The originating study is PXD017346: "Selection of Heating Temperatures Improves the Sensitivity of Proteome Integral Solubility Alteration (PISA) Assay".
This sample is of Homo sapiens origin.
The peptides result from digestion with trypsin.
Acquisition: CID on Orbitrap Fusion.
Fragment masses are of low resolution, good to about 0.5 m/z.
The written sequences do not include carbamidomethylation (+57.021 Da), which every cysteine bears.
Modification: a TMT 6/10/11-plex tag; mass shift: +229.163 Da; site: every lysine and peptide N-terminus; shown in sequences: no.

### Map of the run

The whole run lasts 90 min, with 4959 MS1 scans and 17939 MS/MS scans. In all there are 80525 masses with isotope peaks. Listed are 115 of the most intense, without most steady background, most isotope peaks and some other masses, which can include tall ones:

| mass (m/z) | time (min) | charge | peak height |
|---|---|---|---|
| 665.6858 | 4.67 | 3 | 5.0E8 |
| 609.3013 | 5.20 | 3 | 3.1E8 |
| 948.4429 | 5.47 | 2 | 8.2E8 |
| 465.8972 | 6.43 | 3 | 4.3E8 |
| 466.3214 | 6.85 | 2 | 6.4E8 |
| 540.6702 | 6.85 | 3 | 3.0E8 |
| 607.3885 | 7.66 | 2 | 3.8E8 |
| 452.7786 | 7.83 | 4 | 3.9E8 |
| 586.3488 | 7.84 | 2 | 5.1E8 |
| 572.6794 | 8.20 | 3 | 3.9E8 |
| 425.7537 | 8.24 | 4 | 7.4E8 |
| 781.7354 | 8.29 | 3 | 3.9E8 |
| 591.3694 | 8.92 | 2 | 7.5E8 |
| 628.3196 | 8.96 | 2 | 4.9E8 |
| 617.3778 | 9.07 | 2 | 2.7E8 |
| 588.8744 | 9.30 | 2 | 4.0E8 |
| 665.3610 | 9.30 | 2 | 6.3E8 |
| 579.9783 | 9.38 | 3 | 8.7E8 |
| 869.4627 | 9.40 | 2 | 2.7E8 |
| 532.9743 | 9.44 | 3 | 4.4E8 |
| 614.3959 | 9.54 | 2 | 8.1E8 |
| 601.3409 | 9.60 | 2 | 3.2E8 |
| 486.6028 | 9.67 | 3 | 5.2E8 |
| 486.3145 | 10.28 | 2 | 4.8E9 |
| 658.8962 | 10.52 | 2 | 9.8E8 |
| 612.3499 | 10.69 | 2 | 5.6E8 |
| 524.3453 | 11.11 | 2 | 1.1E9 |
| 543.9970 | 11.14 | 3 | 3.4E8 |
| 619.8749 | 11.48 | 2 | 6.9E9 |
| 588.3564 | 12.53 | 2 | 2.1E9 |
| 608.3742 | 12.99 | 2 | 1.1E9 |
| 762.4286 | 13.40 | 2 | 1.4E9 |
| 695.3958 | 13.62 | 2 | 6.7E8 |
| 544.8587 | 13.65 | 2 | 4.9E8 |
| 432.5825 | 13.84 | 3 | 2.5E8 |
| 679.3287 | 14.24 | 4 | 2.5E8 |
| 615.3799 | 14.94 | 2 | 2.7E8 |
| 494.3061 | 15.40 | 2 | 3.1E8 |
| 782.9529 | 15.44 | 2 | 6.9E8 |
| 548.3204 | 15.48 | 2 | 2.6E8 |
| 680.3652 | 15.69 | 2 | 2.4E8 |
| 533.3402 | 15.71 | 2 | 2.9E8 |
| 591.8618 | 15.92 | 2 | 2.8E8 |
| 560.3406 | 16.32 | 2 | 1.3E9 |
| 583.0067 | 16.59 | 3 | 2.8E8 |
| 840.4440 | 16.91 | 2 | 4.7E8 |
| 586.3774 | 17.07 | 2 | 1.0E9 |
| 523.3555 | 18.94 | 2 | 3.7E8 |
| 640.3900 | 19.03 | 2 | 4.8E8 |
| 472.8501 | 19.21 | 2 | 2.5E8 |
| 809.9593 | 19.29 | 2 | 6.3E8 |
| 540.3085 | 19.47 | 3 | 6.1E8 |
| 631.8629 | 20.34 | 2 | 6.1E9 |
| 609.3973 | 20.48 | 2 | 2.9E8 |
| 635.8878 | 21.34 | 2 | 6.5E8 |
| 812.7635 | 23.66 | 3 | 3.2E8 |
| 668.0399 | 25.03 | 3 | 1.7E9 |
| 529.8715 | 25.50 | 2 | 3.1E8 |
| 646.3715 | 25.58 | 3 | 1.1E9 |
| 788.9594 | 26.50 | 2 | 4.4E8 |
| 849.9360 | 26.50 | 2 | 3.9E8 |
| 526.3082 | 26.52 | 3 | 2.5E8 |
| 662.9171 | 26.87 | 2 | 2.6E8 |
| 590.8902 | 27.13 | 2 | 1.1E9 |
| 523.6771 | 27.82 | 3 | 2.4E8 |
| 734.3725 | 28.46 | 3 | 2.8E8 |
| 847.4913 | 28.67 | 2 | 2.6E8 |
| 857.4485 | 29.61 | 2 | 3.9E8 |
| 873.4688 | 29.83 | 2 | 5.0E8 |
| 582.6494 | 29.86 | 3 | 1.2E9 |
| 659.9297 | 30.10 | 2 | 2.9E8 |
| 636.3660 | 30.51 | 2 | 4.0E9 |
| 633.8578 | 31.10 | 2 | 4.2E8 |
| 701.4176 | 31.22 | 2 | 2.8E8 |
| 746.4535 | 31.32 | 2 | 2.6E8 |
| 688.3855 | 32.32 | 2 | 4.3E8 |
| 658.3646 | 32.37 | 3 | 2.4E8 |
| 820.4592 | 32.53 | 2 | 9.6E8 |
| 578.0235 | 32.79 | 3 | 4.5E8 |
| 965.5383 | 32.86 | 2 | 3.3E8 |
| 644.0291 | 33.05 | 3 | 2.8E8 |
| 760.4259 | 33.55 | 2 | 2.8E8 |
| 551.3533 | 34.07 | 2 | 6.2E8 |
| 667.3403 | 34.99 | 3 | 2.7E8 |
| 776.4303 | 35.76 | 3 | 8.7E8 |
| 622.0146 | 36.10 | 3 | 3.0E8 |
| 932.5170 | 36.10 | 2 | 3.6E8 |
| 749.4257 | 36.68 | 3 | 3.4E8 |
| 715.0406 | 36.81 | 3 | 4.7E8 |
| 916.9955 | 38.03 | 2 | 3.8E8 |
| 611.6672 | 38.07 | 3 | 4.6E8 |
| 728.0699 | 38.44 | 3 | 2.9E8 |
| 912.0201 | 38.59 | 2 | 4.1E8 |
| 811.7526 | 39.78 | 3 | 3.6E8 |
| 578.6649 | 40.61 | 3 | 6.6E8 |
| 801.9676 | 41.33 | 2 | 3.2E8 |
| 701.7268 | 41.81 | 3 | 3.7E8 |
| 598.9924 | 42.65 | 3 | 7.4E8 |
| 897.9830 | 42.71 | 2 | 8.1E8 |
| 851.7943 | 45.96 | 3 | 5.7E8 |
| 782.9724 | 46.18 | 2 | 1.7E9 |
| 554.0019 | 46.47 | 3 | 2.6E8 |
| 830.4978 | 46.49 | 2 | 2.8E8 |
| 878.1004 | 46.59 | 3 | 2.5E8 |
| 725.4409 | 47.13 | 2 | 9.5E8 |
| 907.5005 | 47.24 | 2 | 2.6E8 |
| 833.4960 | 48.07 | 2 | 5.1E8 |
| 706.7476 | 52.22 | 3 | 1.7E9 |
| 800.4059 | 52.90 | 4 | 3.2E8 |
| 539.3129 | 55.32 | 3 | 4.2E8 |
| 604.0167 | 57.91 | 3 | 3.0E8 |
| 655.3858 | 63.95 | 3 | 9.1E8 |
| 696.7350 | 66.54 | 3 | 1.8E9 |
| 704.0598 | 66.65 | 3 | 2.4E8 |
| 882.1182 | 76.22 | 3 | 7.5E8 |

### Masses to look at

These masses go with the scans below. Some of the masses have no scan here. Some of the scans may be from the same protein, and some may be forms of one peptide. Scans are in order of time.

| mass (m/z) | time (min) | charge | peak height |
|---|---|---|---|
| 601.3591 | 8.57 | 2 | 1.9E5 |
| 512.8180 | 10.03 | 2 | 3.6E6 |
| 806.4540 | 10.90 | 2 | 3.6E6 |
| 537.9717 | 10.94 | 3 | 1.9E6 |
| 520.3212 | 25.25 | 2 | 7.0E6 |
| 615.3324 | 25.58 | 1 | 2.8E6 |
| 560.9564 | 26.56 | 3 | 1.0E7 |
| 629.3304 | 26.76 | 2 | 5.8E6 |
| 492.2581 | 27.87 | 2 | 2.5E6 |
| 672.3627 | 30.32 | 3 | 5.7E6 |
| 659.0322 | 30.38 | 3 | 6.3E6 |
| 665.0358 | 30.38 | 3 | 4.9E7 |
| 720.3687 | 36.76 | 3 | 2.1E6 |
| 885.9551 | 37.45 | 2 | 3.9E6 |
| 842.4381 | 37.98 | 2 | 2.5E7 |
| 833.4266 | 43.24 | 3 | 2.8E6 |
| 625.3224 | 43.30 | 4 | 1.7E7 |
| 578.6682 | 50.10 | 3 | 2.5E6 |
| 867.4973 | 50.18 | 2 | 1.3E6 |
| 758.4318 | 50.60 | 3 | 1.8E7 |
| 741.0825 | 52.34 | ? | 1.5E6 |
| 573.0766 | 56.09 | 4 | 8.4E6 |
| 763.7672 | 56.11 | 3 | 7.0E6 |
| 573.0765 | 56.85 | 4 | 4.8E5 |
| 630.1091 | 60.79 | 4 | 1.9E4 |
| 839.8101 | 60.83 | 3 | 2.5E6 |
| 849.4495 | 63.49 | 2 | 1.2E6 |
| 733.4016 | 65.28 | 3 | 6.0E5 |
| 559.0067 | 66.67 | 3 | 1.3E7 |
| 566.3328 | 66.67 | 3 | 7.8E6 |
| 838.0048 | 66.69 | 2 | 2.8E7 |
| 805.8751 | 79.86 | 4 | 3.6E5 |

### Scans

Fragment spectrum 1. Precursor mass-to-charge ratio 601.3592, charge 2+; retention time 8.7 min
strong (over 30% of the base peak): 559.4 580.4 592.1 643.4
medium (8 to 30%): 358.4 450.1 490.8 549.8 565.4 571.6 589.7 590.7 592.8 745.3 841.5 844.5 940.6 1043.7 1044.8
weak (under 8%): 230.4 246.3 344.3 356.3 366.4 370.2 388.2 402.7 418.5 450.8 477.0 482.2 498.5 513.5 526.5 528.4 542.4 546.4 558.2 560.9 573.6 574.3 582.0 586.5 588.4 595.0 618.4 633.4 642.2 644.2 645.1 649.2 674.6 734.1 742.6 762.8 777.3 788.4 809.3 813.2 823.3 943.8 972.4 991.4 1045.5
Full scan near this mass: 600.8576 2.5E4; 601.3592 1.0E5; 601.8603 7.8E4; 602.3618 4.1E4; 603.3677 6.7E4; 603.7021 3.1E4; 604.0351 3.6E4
ID: QVADVVVSR (near certain)
Protein: Fatty acid synthase (FASN, P49327)
Peak identities: 344.3 is y3-NH3, 358.4 is b1, 528.4 is b3, 542.4 is y5-NH3, 559.4 is y5, 592.1 is parent-H2O++, 643.4 is b4, 644.2 is b4 isotope, 742.6 is b5, 745.3 is y7, 841.5 is b6, 844.5 is y8, 940.6 is b7

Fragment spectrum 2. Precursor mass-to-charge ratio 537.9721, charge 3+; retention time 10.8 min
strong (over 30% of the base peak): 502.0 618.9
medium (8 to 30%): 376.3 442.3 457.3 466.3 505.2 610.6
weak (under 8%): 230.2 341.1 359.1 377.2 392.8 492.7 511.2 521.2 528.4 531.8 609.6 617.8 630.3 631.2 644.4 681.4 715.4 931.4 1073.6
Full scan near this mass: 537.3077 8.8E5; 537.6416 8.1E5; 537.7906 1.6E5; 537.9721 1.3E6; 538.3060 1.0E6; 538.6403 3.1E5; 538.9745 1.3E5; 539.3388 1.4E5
ID: SVVEASEAAYK (very likely)
Protein: 14-3-3 protein eta (YWHAH, Q04917)
Peak identities: 376.3 is y1, 377.2 is y1 isotope, 457.3 is b7-H2O++, 466.3 is b7++, 502.0 is b8++, 521.2 is y2-H2O, 528.4 is b9-H2O++, 618.9 is b10++, 644.4 is b4, 681.4 is y4, 715.4 is b5, 931.4 is b7, 1073.6 is b9

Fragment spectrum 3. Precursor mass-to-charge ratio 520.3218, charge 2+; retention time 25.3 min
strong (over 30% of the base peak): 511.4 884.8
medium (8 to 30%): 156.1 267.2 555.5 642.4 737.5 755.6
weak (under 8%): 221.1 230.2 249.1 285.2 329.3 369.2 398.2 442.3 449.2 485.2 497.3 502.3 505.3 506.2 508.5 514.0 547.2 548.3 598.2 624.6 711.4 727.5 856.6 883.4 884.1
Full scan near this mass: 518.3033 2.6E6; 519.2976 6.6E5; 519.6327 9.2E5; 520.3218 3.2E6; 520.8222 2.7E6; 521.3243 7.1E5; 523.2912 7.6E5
ID: VLLSLEH (near certain)
Protein: Fatty acid synthase (FASN, P49327)
Peak identities: 156.1 is y1, 267.2 is y2-H2O, 285.2 is y2, 329.3 is b1, 398.2 is y3, 442.3 is b2, 485.2 is y4, 511.4 is parent-H2O++, 555.5 is b3, 624.6 is b4-H2O, 642.4 is b4, 711.4 is y6, 737.5 is b5-H2O, 755.6 is b5, 856.6 is a6, 884.8 is b6

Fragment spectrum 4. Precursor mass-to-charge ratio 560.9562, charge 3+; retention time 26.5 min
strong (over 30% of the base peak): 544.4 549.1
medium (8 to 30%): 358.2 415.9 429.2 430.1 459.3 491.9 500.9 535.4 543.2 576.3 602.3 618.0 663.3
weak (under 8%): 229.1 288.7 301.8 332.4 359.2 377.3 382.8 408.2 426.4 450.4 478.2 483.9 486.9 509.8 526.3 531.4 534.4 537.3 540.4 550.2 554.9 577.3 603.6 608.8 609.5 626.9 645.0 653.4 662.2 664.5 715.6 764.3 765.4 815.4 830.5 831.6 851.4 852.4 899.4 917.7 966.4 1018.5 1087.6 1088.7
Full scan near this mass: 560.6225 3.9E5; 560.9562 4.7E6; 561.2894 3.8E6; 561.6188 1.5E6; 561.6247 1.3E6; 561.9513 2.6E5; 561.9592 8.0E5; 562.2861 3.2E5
ID: FPQLDSTSFANS[Dehydrated]R (likely) or FPQLDSTS[Dehydrated]FANSR (long shot)
Protein: Fatty acid synthase (FASN, P49327)
Peak identities, taking the likeliest candidate: 358.2 is y3, 359.2 is y3 isotope, 377.3 is b1, 415.9 is b5++, 426.4 is y8++, 429.2 is y4, 430.1 is y4 isotope, 450.4 is b6-H2O++, 459.3 is b6++, 500.9 is b7-H2O++, 509.8 is b7++, 531.4 is y10-H2O++, 540.4 is y10++, 544.4 is b8-H2O++, 576.3 is y5, 577.3 is y5 isotope, 602.3 is b3, 618.0 is b9-H2O++, 626.9 is b9++, 663.3 is y6, 764.3 is y7, 765.4 is y7 isotope, 830.5 is b5, 831.6 is b5 isotope, 851.4 is y8, 852.4 is y8 isotope, 966.4 is y9, 1018.5 is b7, 1087.6 is b8-H2O, 1088.7 is b8-H2O isotope

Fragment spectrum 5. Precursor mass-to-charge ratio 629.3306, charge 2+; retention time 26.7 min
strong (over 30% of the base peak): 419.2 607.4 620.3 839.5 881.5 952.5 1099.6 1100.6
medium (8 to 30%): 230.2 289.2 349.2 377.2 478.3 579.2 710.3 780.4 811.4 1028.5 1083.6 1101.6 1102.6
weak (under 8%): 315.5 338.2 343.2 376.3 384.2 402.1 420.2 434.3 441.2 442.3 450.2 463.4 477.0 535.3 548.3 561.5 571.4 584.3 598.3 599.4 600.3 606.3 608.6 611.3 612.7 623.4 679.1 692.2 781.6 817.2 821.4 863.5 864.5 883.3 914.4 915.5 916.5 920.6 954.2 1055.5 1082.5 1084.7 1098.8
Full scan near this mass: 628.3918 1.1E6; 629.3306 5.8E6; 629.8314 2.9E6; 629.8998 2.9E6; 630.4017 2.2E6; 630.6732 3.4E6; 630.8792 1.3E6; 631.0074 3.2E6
ID: FTTMELMR (near certain)
Protein: 26S proteasome non-ATPase regulatory subunit 12 (PSMD12, O00232)
Peak identities: 289.2 is y2-NH3, 349.2 is a1, 377.2 is b1, 402.1 is y3-NH3, 419.2 is y3, 420.2 is y3 isotope, 441.2 is y7++, 450.2 is a2, 478.3 is b2, 548.3 is y4, 579.2 is b3, 620.3 is parent-H2O++, 710.3 is b4, 780.4 is y6, 811.4 is a5, 821.4 is b5-H2O, 839.5 is b5, 881.5 is y7, 952.5 is b6, 1055.5 is a7, 1083.6 is b7, 1084.7 is b7 isotope

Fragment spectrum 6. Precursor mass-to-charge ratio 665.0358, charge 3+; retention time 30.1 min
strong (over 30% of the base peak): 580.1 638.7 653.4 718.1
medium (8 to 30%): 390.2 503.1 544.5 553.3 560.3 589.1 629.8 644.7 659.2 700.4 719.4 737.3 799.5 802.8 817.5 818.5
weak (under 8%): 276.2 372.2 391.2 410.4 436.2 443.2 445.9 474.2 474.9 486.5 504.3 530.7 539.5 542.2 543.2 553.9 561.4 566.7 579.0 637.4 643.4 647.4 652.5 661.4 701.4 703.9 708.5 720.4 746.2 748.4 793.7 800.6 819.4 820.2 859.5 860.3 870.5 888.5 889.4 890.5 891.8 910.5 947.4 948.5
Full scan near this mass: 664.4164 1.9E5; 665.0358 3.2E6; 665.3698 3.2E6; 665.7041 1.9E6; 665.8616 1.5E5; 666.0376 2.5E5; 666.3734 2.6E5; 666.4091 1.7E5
ID: IYELAAGGTAVGTGLNTR (near certain)
Protein: Fumarate hydratase, mitochondrial (FH, P07954)
Peak identities: 276.2 is y2, 372.2 is y3-H2O, 390.2 is y3, 391.2 is y3 isotope, 544.5 is b9-H2O++, 553.3 is b9++, 560.3 is y5, 561.4 is y5 isotope, 580.1 is b10-H2O++, 589.1 is b10++, 638.7 is b11++, 643.4 is y6-H2O, 659.2 is parent-H2O+++, 661.4 is y6, 700.4 is y7-H2O, 748.4 is b4, 799.5 is y8-H2O, 800.6 is y8-H2O isotope, 802.8 is b15++, 817.5 is y8, 818.5 is y8 isotope, 859.5 is b16++, 870.5 is y9-H2O, 888.5 is y9, 889.4 is y9 isotope, 890.5 is b6

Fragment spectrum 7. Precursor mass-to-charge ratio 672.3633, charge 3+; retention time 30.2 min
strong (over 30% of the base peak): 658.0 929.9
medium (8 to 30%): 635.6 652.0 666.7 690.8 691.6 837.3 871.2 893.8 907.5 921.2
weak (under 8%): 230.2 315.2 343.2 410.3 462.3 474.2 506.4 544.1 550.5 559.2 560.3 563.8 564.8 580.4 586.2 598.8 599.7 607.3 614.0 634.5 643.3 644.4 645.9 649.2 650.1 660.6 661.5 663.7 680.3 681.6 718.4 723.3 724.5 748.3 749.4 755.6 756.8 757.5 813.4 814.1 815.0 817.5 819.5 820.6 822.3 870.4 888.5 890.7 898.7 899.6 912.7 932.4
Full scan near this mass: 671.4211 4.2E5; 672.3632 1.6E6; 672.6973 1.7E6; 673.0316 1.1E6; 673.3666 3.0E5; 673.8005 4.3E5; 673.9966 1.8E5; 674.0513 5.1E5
ID: unassigned

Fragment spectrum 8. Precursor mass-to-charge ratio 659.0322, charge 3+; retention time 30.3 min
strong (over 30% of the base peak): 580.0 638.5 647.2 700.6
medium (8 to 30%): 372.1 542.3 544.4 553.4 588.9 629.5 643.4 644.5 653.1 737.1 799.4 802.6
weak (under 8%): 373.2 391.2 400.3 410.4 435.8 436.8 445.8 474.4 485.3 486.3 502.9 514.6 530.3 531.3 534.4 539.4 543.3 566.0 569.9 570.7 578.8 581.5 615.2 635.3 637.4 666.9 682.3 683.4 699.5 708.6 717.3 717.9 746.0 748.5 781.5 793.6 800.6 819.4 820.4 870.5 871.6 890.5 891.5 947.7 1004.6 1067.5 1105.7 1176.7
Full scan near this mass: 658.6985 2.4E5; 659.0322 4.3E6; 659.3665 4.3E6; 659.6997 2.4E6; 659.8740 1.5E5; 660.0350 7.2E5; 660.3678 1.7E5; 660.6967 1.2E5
ID: unidentified

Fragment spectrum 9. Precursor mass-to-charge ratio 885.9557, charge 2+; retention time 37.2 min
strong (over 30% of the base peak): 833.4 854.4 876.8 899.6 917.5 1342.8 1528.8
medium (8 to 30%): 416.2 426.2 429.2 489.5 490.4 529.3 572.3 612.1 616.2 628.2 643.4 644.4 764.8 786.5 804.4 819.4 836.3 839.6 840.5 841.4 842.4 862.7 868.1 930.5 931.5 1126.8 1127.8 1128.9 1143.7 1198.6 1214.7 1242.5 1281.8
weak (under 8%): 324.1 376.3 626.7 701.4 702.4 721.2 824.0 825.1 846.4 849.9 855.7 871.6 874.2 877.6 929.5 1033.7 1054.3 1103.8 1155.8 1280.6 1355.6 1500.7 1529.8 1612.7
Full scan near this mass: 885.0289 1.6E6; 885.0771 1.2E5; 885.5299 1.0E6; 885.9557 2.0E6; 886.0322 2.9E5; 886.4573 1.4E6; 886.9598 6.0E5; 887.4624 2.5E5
ID: WLSTSIPEAQWHS (near certain)
Protein: Fatty acid synthase (FASN, P49327)
Peak identities: 416.2 is b1, 429.2 is y3, 529.3 is b2, 628.2 is y5, 786.5 is b5-H2O, 804.4 is b5, 833.4 is b12++, 836.3 is y7-H2O, 854.4 is y7, 876.8 is parent-H2O++, 899.6 is b6-H2O, 917.5 is b6, 1143.7 is b8, 1214.7 is b9, 1242.5 is y11, 1342.8 is b10, 1355.6 is y12, 1500.7 is a11, 1528.8 is b11, 1529.8 is b11 isotope

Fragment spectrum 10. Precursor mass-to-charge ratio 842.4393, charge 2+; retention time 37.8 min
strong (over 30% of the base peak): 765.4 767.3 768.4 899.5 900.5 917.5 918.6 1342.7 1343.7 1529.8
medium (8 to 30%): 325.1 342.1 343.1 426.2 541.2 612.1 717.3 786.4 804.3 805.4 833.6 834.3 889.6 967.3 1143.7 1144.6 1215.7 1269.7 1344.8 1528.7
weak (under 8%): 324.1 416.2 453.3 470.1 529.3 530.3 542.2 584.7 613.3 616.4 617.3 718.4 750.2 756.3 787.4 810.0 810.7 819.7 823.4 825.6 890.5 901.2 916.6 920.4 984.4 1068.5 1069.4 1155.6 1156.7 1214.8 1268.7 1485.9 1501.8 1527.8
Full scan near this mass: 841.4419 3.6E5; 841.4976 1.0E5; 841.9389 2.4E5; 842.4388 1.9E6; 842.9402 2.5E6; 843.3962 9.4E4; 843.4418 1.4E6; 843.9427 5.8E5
Relative to scan 9, the neutral mass is about 87.03 Da lighter. The peaks in common include that scan's b1, b2, b5, b6, b8, b9, b10 and b11. Moved by the same mass: scan 9's y3 to 342.1 (y2 here), y5 to 541.2 (y4 here), y7 to 767.3 (y6 here), y11 to 1155.6 (y10 here), y12 to 1268.7 (y11 here).
ID: WLSTSIPEAQWH (near certain)
Protein: Fatty acid synthase (FASN, P49327)
Peak identities: 324.1 is y2-H2O, 325.1 is y2-NH3, 342.1 is y2, 416.2 is b1, 453.3 is y3-NH3, 470.1 is y3, 529.3 is b2, 541.2 is y4, 616.4 is b3, 717.3 is b4, 718.4 is b4 isotope, 767.3 is y6, 786.4 is b5-H2O, 804.3 is b5, 833.6 is parent-H2O++, 834.3 is parent-NH3++, 889.6 is a6, 899.5 is b6-H2O, 900.5 is b6-H2O isotope, 917.5 is b6, 967.3 is y8, 1068.5 is y9, 1143.7 is b8, 1155.6 is y10, 1156.7 is y10 isotope, 1214.8 is b9, 1268.7 is y11, 1342.7 is b10, 1528.7 is b11

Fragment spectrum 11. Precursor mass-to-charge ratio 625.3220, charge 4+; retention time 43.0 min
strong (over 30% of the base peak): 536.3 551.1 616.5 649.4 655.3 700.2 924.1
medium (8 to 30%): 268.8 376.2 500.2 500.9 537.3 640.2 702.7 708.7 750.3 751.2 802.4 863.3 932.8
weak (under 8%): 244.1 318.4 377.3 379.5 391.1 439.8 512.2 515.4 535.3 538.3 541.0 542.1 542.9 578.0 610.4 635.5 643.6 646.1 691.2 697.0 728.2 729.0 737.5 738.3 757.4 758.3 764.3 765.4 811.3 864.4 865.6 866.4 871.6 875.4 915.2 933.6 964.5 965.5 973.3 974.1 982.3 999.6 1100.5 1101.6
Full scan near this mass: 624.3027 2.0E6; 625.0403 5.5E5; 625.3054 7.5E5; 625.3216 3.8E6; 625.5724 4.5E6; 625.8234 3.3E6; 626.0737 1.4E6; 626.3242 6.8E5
ID: DGLLENQTPEFFQDVCK (near certain)
Protein: Fatty acid synthase (FASN, P49327)
Peak identities: 268.8 is y2++, 376.2 is y1, 377.3 is y1 isotope, 500.2 is b7++, 515.4 is b3, 536.3 is y2, 537.3 is y2 isotope, 551.1 is b8++, 635.5 is y3, 700.2 is y9++, 737.5 is b11++, 750.3 is y4, 757.4 is b5, 758.3 is b5 isotope, 932.8 is b14++, 999.6 is b7, 1100.5 is b8, 1101.6 is b8 isotope

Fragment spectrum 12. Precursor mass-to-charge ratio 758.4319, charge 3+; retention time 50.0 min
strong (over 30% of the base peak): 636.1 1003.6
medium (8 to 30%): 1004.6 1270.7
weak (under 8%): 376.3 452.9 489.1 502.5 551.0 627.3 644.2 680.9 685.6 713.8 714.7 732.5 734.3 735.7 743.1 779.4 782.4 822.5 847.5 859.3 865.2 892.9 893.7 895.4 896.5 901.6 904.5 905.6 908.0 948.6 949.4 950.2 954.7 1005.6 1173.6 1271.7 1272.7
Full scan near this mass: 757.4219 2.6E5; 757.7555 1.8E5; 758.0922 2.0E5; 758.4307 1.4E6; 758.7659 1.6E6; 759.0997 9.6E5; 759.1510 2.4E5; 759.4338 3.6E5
ID: LYDILGVPPGASENELK (near certain)
Protein: DnaJ homolog subfamily A member 2 (DNAJA2, O60884)
Peak identities: 376.3 is y1, 452.9 is b6++, 502.5 is b7++, 636.1 is y10++, 847.5 is b5, 904.5 is b6, 905.6 is b6 isotope, 1003.6 is b7, 1004.6 is b7 isotope, 1173.6 is y9, 1270.7 is y10, 1271.7 is y10 isotope

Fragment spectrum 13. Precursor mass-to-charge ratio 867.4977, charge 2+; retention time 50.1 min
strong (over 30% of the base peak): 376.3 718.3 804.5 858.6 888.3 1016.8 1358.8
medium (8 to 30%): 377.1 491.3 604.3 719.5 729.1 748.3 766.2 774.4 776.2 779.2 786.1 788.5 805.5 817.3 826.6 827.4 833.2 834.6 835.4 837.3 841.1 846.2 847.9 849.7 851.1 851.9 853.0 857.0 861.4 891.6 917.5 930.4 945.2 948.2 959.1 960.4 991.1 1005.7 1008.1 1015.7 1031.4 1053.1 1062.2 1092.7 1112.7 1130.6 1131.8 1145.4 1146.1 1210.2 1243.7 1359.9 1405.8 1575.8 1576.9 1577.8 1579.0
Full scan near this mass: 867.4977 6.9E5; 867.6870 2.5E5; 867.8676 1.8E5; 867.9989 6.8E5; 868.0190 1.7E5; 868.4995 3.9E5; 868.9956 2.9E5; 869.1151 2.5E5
ID: VCNDVLSLLDK (near certain)
Protein: 14-3-3 protein eta (YWHAH, Q04917)
Peak identities: 376.3 is y1, 491.3 is y2, 604.3 is y3, 718.3 is b4, 719.5 is b4 isotope, 804.5 is y5, 805.5 is y5 isotope, 817.3 is b5, 858.6 is parent-H2O++, 917.5 is y6, 930.4 is b6, 1016.8 is y7, 1112.7 is b8-H2O, 1130.6 is b8, 1243.7 is b9, 1358.8 is b10, 1359.9 is b10 isotope, 1405.8 is y10

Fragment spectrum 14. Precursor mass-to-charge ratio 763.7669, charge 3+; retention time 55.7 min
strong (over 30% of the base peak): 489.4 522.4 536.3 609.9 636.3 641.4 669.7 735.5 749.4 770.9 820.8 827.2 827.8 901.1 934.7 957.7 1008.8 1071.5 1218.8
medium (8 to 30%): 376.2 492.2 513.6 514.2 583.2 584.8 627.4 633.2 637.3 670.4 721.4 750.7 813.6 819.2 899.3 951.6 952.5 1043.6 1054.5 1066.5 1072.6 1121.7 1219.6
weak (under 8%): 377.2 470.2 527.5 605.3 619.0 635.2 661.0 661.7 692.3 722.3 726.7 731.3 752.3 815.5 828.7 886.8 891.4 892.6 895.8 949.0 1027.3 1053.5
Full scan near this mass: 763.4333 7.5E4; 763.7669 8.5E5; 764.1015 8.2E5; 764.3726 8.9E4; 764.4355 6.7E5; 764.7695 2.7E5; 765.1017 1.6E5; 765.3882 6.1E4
ID: FDLSQNHPLGMAIFLK (near certain)
Protein: Fatty acid synthase (FASN, P49327)
Peak identities: 376.2 is y1, 489.4 is y2, 492.2 is b2, 536.3 is b7++, 584.8 is b8++, 605.3 is b3, 609.9 is y9++, 636.3 is y3, 637.3 is y3 isotope, 641.4 is b9++, 661.0 is b10-H2O++, 669.7 is b10++, 692.3 is b4, 735.5 is y11++ or b11++, 749.4 is y4, 770.9 is b12++, 827.2 is b13++, 901.1 is b14++, 934.7 is b6, 951.6 is y6, 952.5 is y6 isotope, 957.7 is b15++, 1008.8 is y7, 1043.6 is a7, 1053.5 is b7-H2O, 1054.5 is b7-NH3, 1071.5 is b7, 1072.6 is b7 isotope, 1121.7 is y8, 1218.8 is y9, 1219.6 is y9 isotope

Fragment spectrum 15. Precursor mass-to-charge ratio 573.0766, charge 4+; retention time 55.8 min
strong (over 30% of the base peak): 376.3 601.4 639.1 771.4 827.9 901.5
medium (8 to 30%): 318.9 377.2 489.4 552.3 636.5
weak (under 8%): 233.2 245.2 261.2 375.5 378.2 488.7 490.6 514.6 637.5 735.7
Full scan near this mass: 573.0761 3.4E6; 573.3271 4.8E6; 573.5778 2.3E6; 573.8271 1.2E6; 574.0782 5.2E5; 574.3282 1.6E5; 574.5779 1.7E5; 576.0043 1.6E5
The same neutral mass as scan 14, at another charge and at about the same time. Shared peaks include scan 14's b12++, y1, y2 and y3.
ID: FDLSQNHPLGMAIFLK (very likely)
Protein: Fatty acid synthase (FASN, P49327)
Peak identities: 245.2 is y2++, 318.9 is y3++, 375.5 is y4++, 376.3 is y1, 489.4 is y2, 490.6 is y2 isotope, 636.5 is y3, 637.5 is y3 isotope, 771.4 is b12++, 827.9 is b13++

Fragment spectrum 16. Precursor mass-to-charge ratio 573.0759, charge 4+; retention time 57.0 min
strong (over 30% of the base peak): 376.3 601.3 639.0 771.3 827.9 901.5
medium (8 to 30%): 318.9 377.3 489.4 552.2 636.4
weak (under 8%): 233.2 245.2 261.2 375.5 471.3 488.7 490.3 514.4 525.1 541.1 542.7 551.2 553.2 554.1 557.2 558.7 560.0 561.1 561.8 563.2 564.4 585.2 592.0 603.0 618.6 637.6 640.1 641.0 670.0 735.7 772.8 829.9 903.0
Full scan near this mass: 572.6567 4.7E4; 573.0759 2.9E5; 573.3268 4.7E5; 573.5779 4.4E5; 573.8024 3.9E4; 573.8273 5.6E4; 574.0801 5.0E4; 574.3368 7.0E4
The same precursor as scan 15. Shared peaks include scan 15's b12++, b13++, y1, y2, y2++, y3, y3++ and y4++.
ID: FDLSQNHPLGMAIFLK (near certain)
Protein: Fatty acid synthase (FASN, P49327)
Peak identities: 245.2 is y2++, 318.9 is y3++, 375.5 is y4++, 376.3 is y1, 489.4 is y2, 490.3 is y2 isotope, 636.4 is y3, 637.6 is y3 isotope, 771.3 is b12++, 827.9 is b13++

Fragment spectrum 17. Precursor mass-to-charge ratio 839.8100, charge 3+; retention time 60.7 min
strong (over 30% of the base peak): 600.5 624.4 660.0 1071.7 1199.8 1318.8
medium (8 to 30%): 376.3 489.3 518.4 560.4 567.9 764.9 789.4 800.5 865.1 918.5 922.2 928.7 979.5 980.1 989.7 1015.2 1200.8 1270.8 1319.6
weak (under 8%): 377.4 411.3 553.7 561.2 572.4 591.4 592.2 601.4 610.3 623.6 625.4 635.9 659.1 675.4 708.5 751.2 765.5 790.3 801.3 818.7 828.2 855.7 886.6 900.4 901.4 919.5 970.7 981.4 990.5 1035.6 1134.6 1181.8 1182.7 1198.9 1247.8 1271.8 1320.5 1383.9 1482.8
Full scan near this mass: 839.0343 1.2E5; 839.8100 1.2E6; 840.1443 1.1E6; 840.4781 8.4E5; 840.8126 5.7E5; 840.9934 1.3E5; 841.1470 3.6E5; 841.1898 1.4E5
ID: REMIFEVLAPLAENDAIK (near certain)
Protein: Rap1 GTPase-GDP dissociation stimulator 1 (RAP1GDS1, P52306)
Peak identities: 376.3 is y1, 377.4 is y1 isotope, 489.3 is y2, 518.4 is b6++, 560.4 is y3, 561.2 is y3 isotope, 567.9 is b7++, 600.5 is y9++, 624.4 is b8++, 635.9 is y10++, 660.0 is b9++, 675.4 is y4, 708.5 is b10++, 764.9 is b11++, 789.4 is y5, 790.3 is y5 isotope, 800.5 is b12++, 865.1 is b13++, 900.4 is y6-H2O, 918.5 is y6, 919.5 is y6 isotope, 922.2 is b14++, 979.5 is b15++, 989.7 is y7, 990.5 is y7 isotope, 1015.2 is b16++, 1035.6 is b6, 1071.7 is b17++, 1134.6 is b7, 1199.8 is y9, 1200.8 is y9 isotope, 1247.8 is b8, 1270.8 is y10, 1271.8 is y10 isotope, 1318.8 is b9, 1383.9 is y11, 1482.8 is y12

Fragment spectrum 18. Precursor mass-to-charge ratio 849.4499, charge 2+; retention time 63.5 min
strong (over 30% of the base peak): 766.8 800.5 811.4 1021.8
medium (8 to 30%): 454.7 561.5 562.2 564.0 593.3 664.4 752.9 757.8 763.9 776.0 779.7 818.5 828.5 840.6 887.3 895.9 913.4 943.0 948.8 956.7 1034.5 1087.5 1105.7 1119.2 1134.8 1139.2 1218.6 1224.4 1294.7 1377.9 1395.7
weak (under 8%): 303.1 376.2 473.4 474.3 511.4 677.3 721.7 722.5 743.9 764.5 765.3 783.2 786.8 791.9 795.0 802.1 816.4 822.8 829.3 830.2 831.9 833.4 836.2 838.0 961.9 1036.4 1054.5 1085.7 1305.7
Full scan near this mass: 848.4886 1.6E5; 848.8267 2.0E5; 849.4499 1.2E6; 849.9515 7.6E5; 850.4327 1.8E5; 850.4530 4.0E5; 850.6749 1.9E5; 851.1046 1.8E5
ID: YSIAFPLLCTHF (near certain)
Protein: Nck-associated protein 1 (NCKAP1, Q9Y2A7)
Peak identities: 303.1 is y2, 593.3 is b3, 664.4 is b4, 677.3 is y5, 766.8 is b11++, 811.4 is b5, 840.6 is parent-H2O++, 887.3 is y7, 1021.8 is b7, 1034.5 is y8, 1087.5 is y9-H2O, 1105.7 is y9, 1134.8 is b8, 1218.6 is y10, 1294.7 is b9, 1305.7 is y11, 1395.7 is b10

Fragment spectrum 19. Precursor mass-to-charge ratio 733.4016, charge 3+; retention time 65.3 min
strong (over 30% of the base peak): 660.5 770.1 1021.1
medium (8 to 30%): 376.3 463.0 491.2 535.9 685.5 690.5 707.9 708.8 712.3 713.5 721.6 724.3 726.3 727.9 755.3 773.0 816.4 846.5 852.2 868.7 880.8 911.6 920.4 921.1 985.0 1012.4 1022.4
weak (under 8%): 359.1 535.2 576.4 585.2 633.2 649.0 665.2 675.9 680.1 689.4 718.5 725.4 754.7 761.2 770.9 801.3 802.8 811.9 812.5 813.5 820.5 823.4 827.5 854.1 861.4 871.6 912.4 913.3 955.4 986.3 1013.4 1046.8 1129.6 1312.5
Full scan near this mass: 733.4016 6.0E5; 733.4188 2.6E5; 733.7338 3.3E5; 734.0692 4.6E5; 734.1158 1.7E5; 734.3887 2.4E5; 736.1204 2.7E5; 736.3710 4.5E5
ID: no confident match

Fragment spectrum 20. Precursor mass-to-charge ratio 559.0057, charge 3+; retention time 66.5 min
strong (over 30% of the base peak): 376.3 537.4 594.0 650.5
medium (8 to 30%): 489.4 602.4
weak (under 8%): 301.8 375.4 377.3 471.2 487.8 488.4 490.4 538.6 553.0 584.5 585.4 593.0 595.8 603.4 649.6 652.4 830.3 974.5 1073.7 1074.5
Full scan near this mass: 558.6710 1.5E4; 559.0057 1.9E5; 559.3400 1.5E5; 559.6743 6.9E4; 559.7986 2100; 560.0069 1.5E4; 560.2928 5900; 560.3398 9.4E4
ID: CGWLDLVLLK (very likely)
Protein: Adenylosuccinate synthetase isozyme 2 (ADSS2, P30520)
Peak identities: 376.3 is y1, 377.3 is y1 isotope, 487.8 is b6++, 489.4 is y2, 490.4 is y2 isotope, 537.4 is b7++, 553.0 is parent-H2O+++, 594.0 is b8++, 602.4 is y3, 603.4 is y3 isotope, 650.5 is b9++, 974.5 is b6, 1073.7 is b7, 1074.5 is b7 isotope

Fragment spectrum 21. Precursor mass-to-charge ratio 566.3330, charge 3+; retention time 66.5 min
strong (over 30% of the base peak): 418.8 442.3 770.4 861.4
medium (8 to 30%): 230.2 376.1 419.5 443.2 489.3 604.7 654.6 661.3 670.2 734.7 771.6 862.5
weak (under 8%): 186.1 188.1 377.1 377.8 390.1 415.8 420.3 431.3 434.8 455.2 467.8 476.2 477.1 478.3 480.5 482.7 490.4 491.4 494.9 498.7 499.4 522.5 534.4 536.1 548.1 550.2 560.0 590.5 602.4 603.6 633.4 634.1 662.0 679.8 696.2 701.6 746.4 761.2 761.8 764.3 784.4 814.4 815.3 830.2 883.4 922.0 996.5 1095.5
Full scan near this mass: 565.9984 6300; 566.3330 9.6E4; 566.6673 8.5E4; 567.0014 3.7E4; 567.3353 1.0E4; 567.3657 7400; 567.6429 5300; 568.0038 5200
ID: CGWLDLVLLK + a sodium ion in place of a proton (+21.982 Da) (site open) (toss-up)
Protein: Adenylosuccinate synthetase isozyme 2 (ADSS2, P30520), if the peptide is right
Peak identities: 376.1 is y1, 377.1 is y1 isotope, 390.1 is b1, 442.3 is b5++, 476.2 is y6++, 489.3 is y2, 490.4 is y2 isotope, 498.7 is b6++, 602.4 is y3, 603.6 is y3 isotope, 604.7 is b8++, 633.4 is b3, 654.6 is y9++, 661.3 is b9++, 701.6 is y4, 746.4 is b4, 814.4 is y5, 883.4 is b5, 996.5 is b6, 1095.5 is b7

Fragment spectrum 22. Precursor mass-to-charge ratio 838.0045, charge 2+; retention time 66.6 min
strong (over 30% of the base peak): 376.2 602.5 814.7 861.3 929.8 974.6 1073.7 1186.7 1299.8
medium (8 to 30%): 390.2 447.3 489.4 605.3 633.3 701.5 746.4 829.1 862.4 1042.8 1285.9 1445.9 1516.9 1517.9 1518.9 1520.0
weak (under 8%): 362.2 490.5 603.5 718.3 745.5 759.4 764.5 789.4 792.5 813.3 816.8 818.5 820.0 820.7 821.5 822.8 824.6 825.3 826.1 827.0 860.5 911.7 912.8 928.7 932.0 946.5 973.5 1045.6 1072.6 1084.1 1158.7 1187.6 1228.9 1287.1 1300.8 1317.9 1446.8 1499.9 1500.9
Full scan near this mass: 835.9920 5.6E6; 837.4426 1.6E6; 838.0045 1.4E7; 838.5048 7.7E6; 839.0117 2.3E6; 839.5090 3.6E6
The same neutral mass as scan 20, in a different charge state and at about the same time. Shared peaks include scan 20's b6, b7, y1, y2 and y3.
ID: CGWLDLVLLK (near certain)
Protein: Adenylosuccinate synthetase isozyme 2 (ADSS2, P30520)
Peak identities: 362.2 is a1, 376.2 is y1, 390.2 is b1, 447.3 is b2, 489.4 is y2, 490.5 is y2 isotope, 602.5 is y3, 603.5 is y3 isotope, 605.3 is a3, 633.3 is b3, 701.5 is y4, 746.4 is b4, 814.7 is y5, 829.1 is parent-H2O++, 861.3 is b5, 862.4 is b5 isotope, 911.7 is y6-H2O, 929.8 is y6, 946.5 is a6, 974.6 is b6, 1042.8 is y7, 1045.6 is a7, 1073.7 is b7, 1158.7 is a8, 1186.7 is b8, 1187.6 is b8 isotope, 1228.9 is y8, 1285.9 is y9, 1287.1 is y9 isotope, 1299.8 is b9, 1300.8 is b9 isotope

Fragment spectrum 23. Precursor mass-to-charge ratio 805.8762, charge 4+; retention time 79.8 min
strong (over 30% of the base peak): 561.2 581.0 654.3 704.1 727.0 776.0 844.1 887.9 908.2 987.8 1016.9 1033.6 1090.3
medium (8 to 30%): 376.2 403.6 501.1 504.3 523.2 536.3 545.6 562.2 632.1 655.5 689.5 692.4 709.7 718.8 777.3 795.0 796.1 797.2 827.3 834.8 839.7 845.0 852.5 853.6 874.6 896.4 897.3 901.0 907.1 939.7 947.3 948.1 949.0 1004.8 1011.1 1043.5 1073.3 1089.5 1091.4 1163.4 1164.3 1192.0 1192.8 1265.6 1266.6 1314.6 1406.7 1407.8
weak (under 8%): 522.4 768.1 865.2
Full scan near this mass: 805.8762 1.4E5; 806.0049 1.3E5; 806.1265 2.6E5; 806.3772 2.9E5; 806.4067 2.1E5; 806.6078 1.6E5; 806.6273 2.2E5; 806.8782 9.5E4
ID: EGSGGGGGMDDIFSHIFGGGLFGFMGNQSR (very likely)
Protein: DnaJ homolog subfamily A member 2 (DNAJA2, O60884)
Peak identities: 504.3 is y4, 522.4 is y9++, 561.2 is y5, 562.2 is y5 isotope, 692.4 is y6, 768.1 is y21+++, 865.2 is b16-H2O++, 887.9 is y26+++, 896.4 is y8, 947.3 is b17++, 1004.8 is b19++, 1043.5 is y9, 1089.5 is b21++, 1163.4 is b22++, 1192.0 is b23++

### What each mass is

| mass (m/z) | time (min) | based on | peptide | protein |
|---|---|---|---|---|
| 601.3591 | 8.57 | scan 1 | QVADVVVSR | FASN |
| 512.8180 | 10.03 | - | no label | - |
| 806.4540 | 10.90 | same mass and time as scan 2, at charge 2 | SVVEASEAAYK | YWHAH |
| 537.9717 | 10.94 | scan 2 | SVVEASEAAYK | YWHAH |
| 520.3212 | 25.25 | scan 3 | VLLSLEH | FASN |
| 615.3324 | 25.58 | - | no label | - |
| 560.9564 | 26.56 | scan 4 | FPQLDSTSFANS[Dehydrated]R (site uncertain) | FASN |
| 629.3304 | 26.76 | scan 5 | FTTMELMR | PSMD12 |
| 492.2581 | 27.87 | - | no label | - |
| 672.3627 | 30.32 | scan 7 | no label | - |
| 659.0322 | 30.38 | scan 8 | no label | - |
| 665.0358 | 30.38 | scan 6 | IYELAAGGTAVGTGLNTR | FH |
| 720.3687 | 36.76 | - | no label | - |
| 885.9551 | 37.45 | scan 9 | WLSTSIPEAQWHS | FASN |
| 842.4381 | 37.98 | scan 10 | WLSTSIPEAQWH | FASN |
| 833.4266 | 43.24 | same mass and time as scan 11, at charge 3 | DGLLENQTPEFFQDVCK | FASN |
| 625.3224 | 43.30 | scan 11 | DGLLENQTPEFFQDVCK | FASN |
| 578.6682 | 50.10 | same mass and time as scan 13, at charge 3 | VCNDVLSLLDK | YWHAH |
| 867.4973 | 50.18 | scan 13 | VCNDVLSLLDK | YWHAH |
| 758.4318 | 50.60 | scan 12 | LYDILGVPPGASENELK | DNAJA2 |
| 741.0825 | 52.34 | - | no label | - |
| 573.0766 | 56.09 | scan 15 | FDLSQNHPLGMAIFLK | FASN |
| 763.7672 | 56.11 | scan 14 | FDLSQNHPLGMAIFLK | FASN |
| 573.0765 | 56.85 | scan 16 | FDLSQNHPLGMAIFLK | FASN |
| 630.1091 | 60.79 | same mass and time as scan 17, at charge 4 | REMIFEVLAPLAENDAIK | RAP1GDS1 |
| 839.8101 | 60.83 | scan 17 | REMIFEVLAPLAENDAIK | RAP1GDS1 |
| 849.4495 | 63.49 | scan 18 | YSIAFPLLCTHF | NCKAP1 |
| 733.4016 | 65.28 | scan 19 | no label | - |
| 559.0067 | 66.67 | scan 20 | CGWLDLVLLK | ADSS2 |
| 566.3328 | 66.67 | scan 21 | CGWLDLVLLK, carrying a sodium ion in place of a proton (+21.982 Da) at an undetermined site (only a guess) | ADSS2, if the peptide is right |
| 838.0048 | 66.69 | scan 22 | CGWLDLVLLK | ADSS2 |
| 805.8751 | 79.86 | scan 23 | EGSGGGGGMDDIFSHIFGGGLFGFMGNQSR | DNAJA2 |

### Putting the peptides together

- Scans 1, 3, 4, 9, 10, 11, 14, 15 and 16: 7 peptides of Fatty acid synthase (FASN, P49327). These scans cover residues 344-350, 712-724, 1074-1082, 1712-1724, 1772-1787 and 1977-1993 of its 2511 residues.
- Scans 2 and 13: 2 peptides of 14-3-3 protein eta (YWHAH, Q04917). These scans cover residues 96-106 and 145-155 of its 246 residues.
- Scans 12 and 23: 2 peptides of DnaJ homolog subfamily A member 2 (DNAJA2, O60884). These scans cover residues 9-25 and 76-105 of its 412 residues.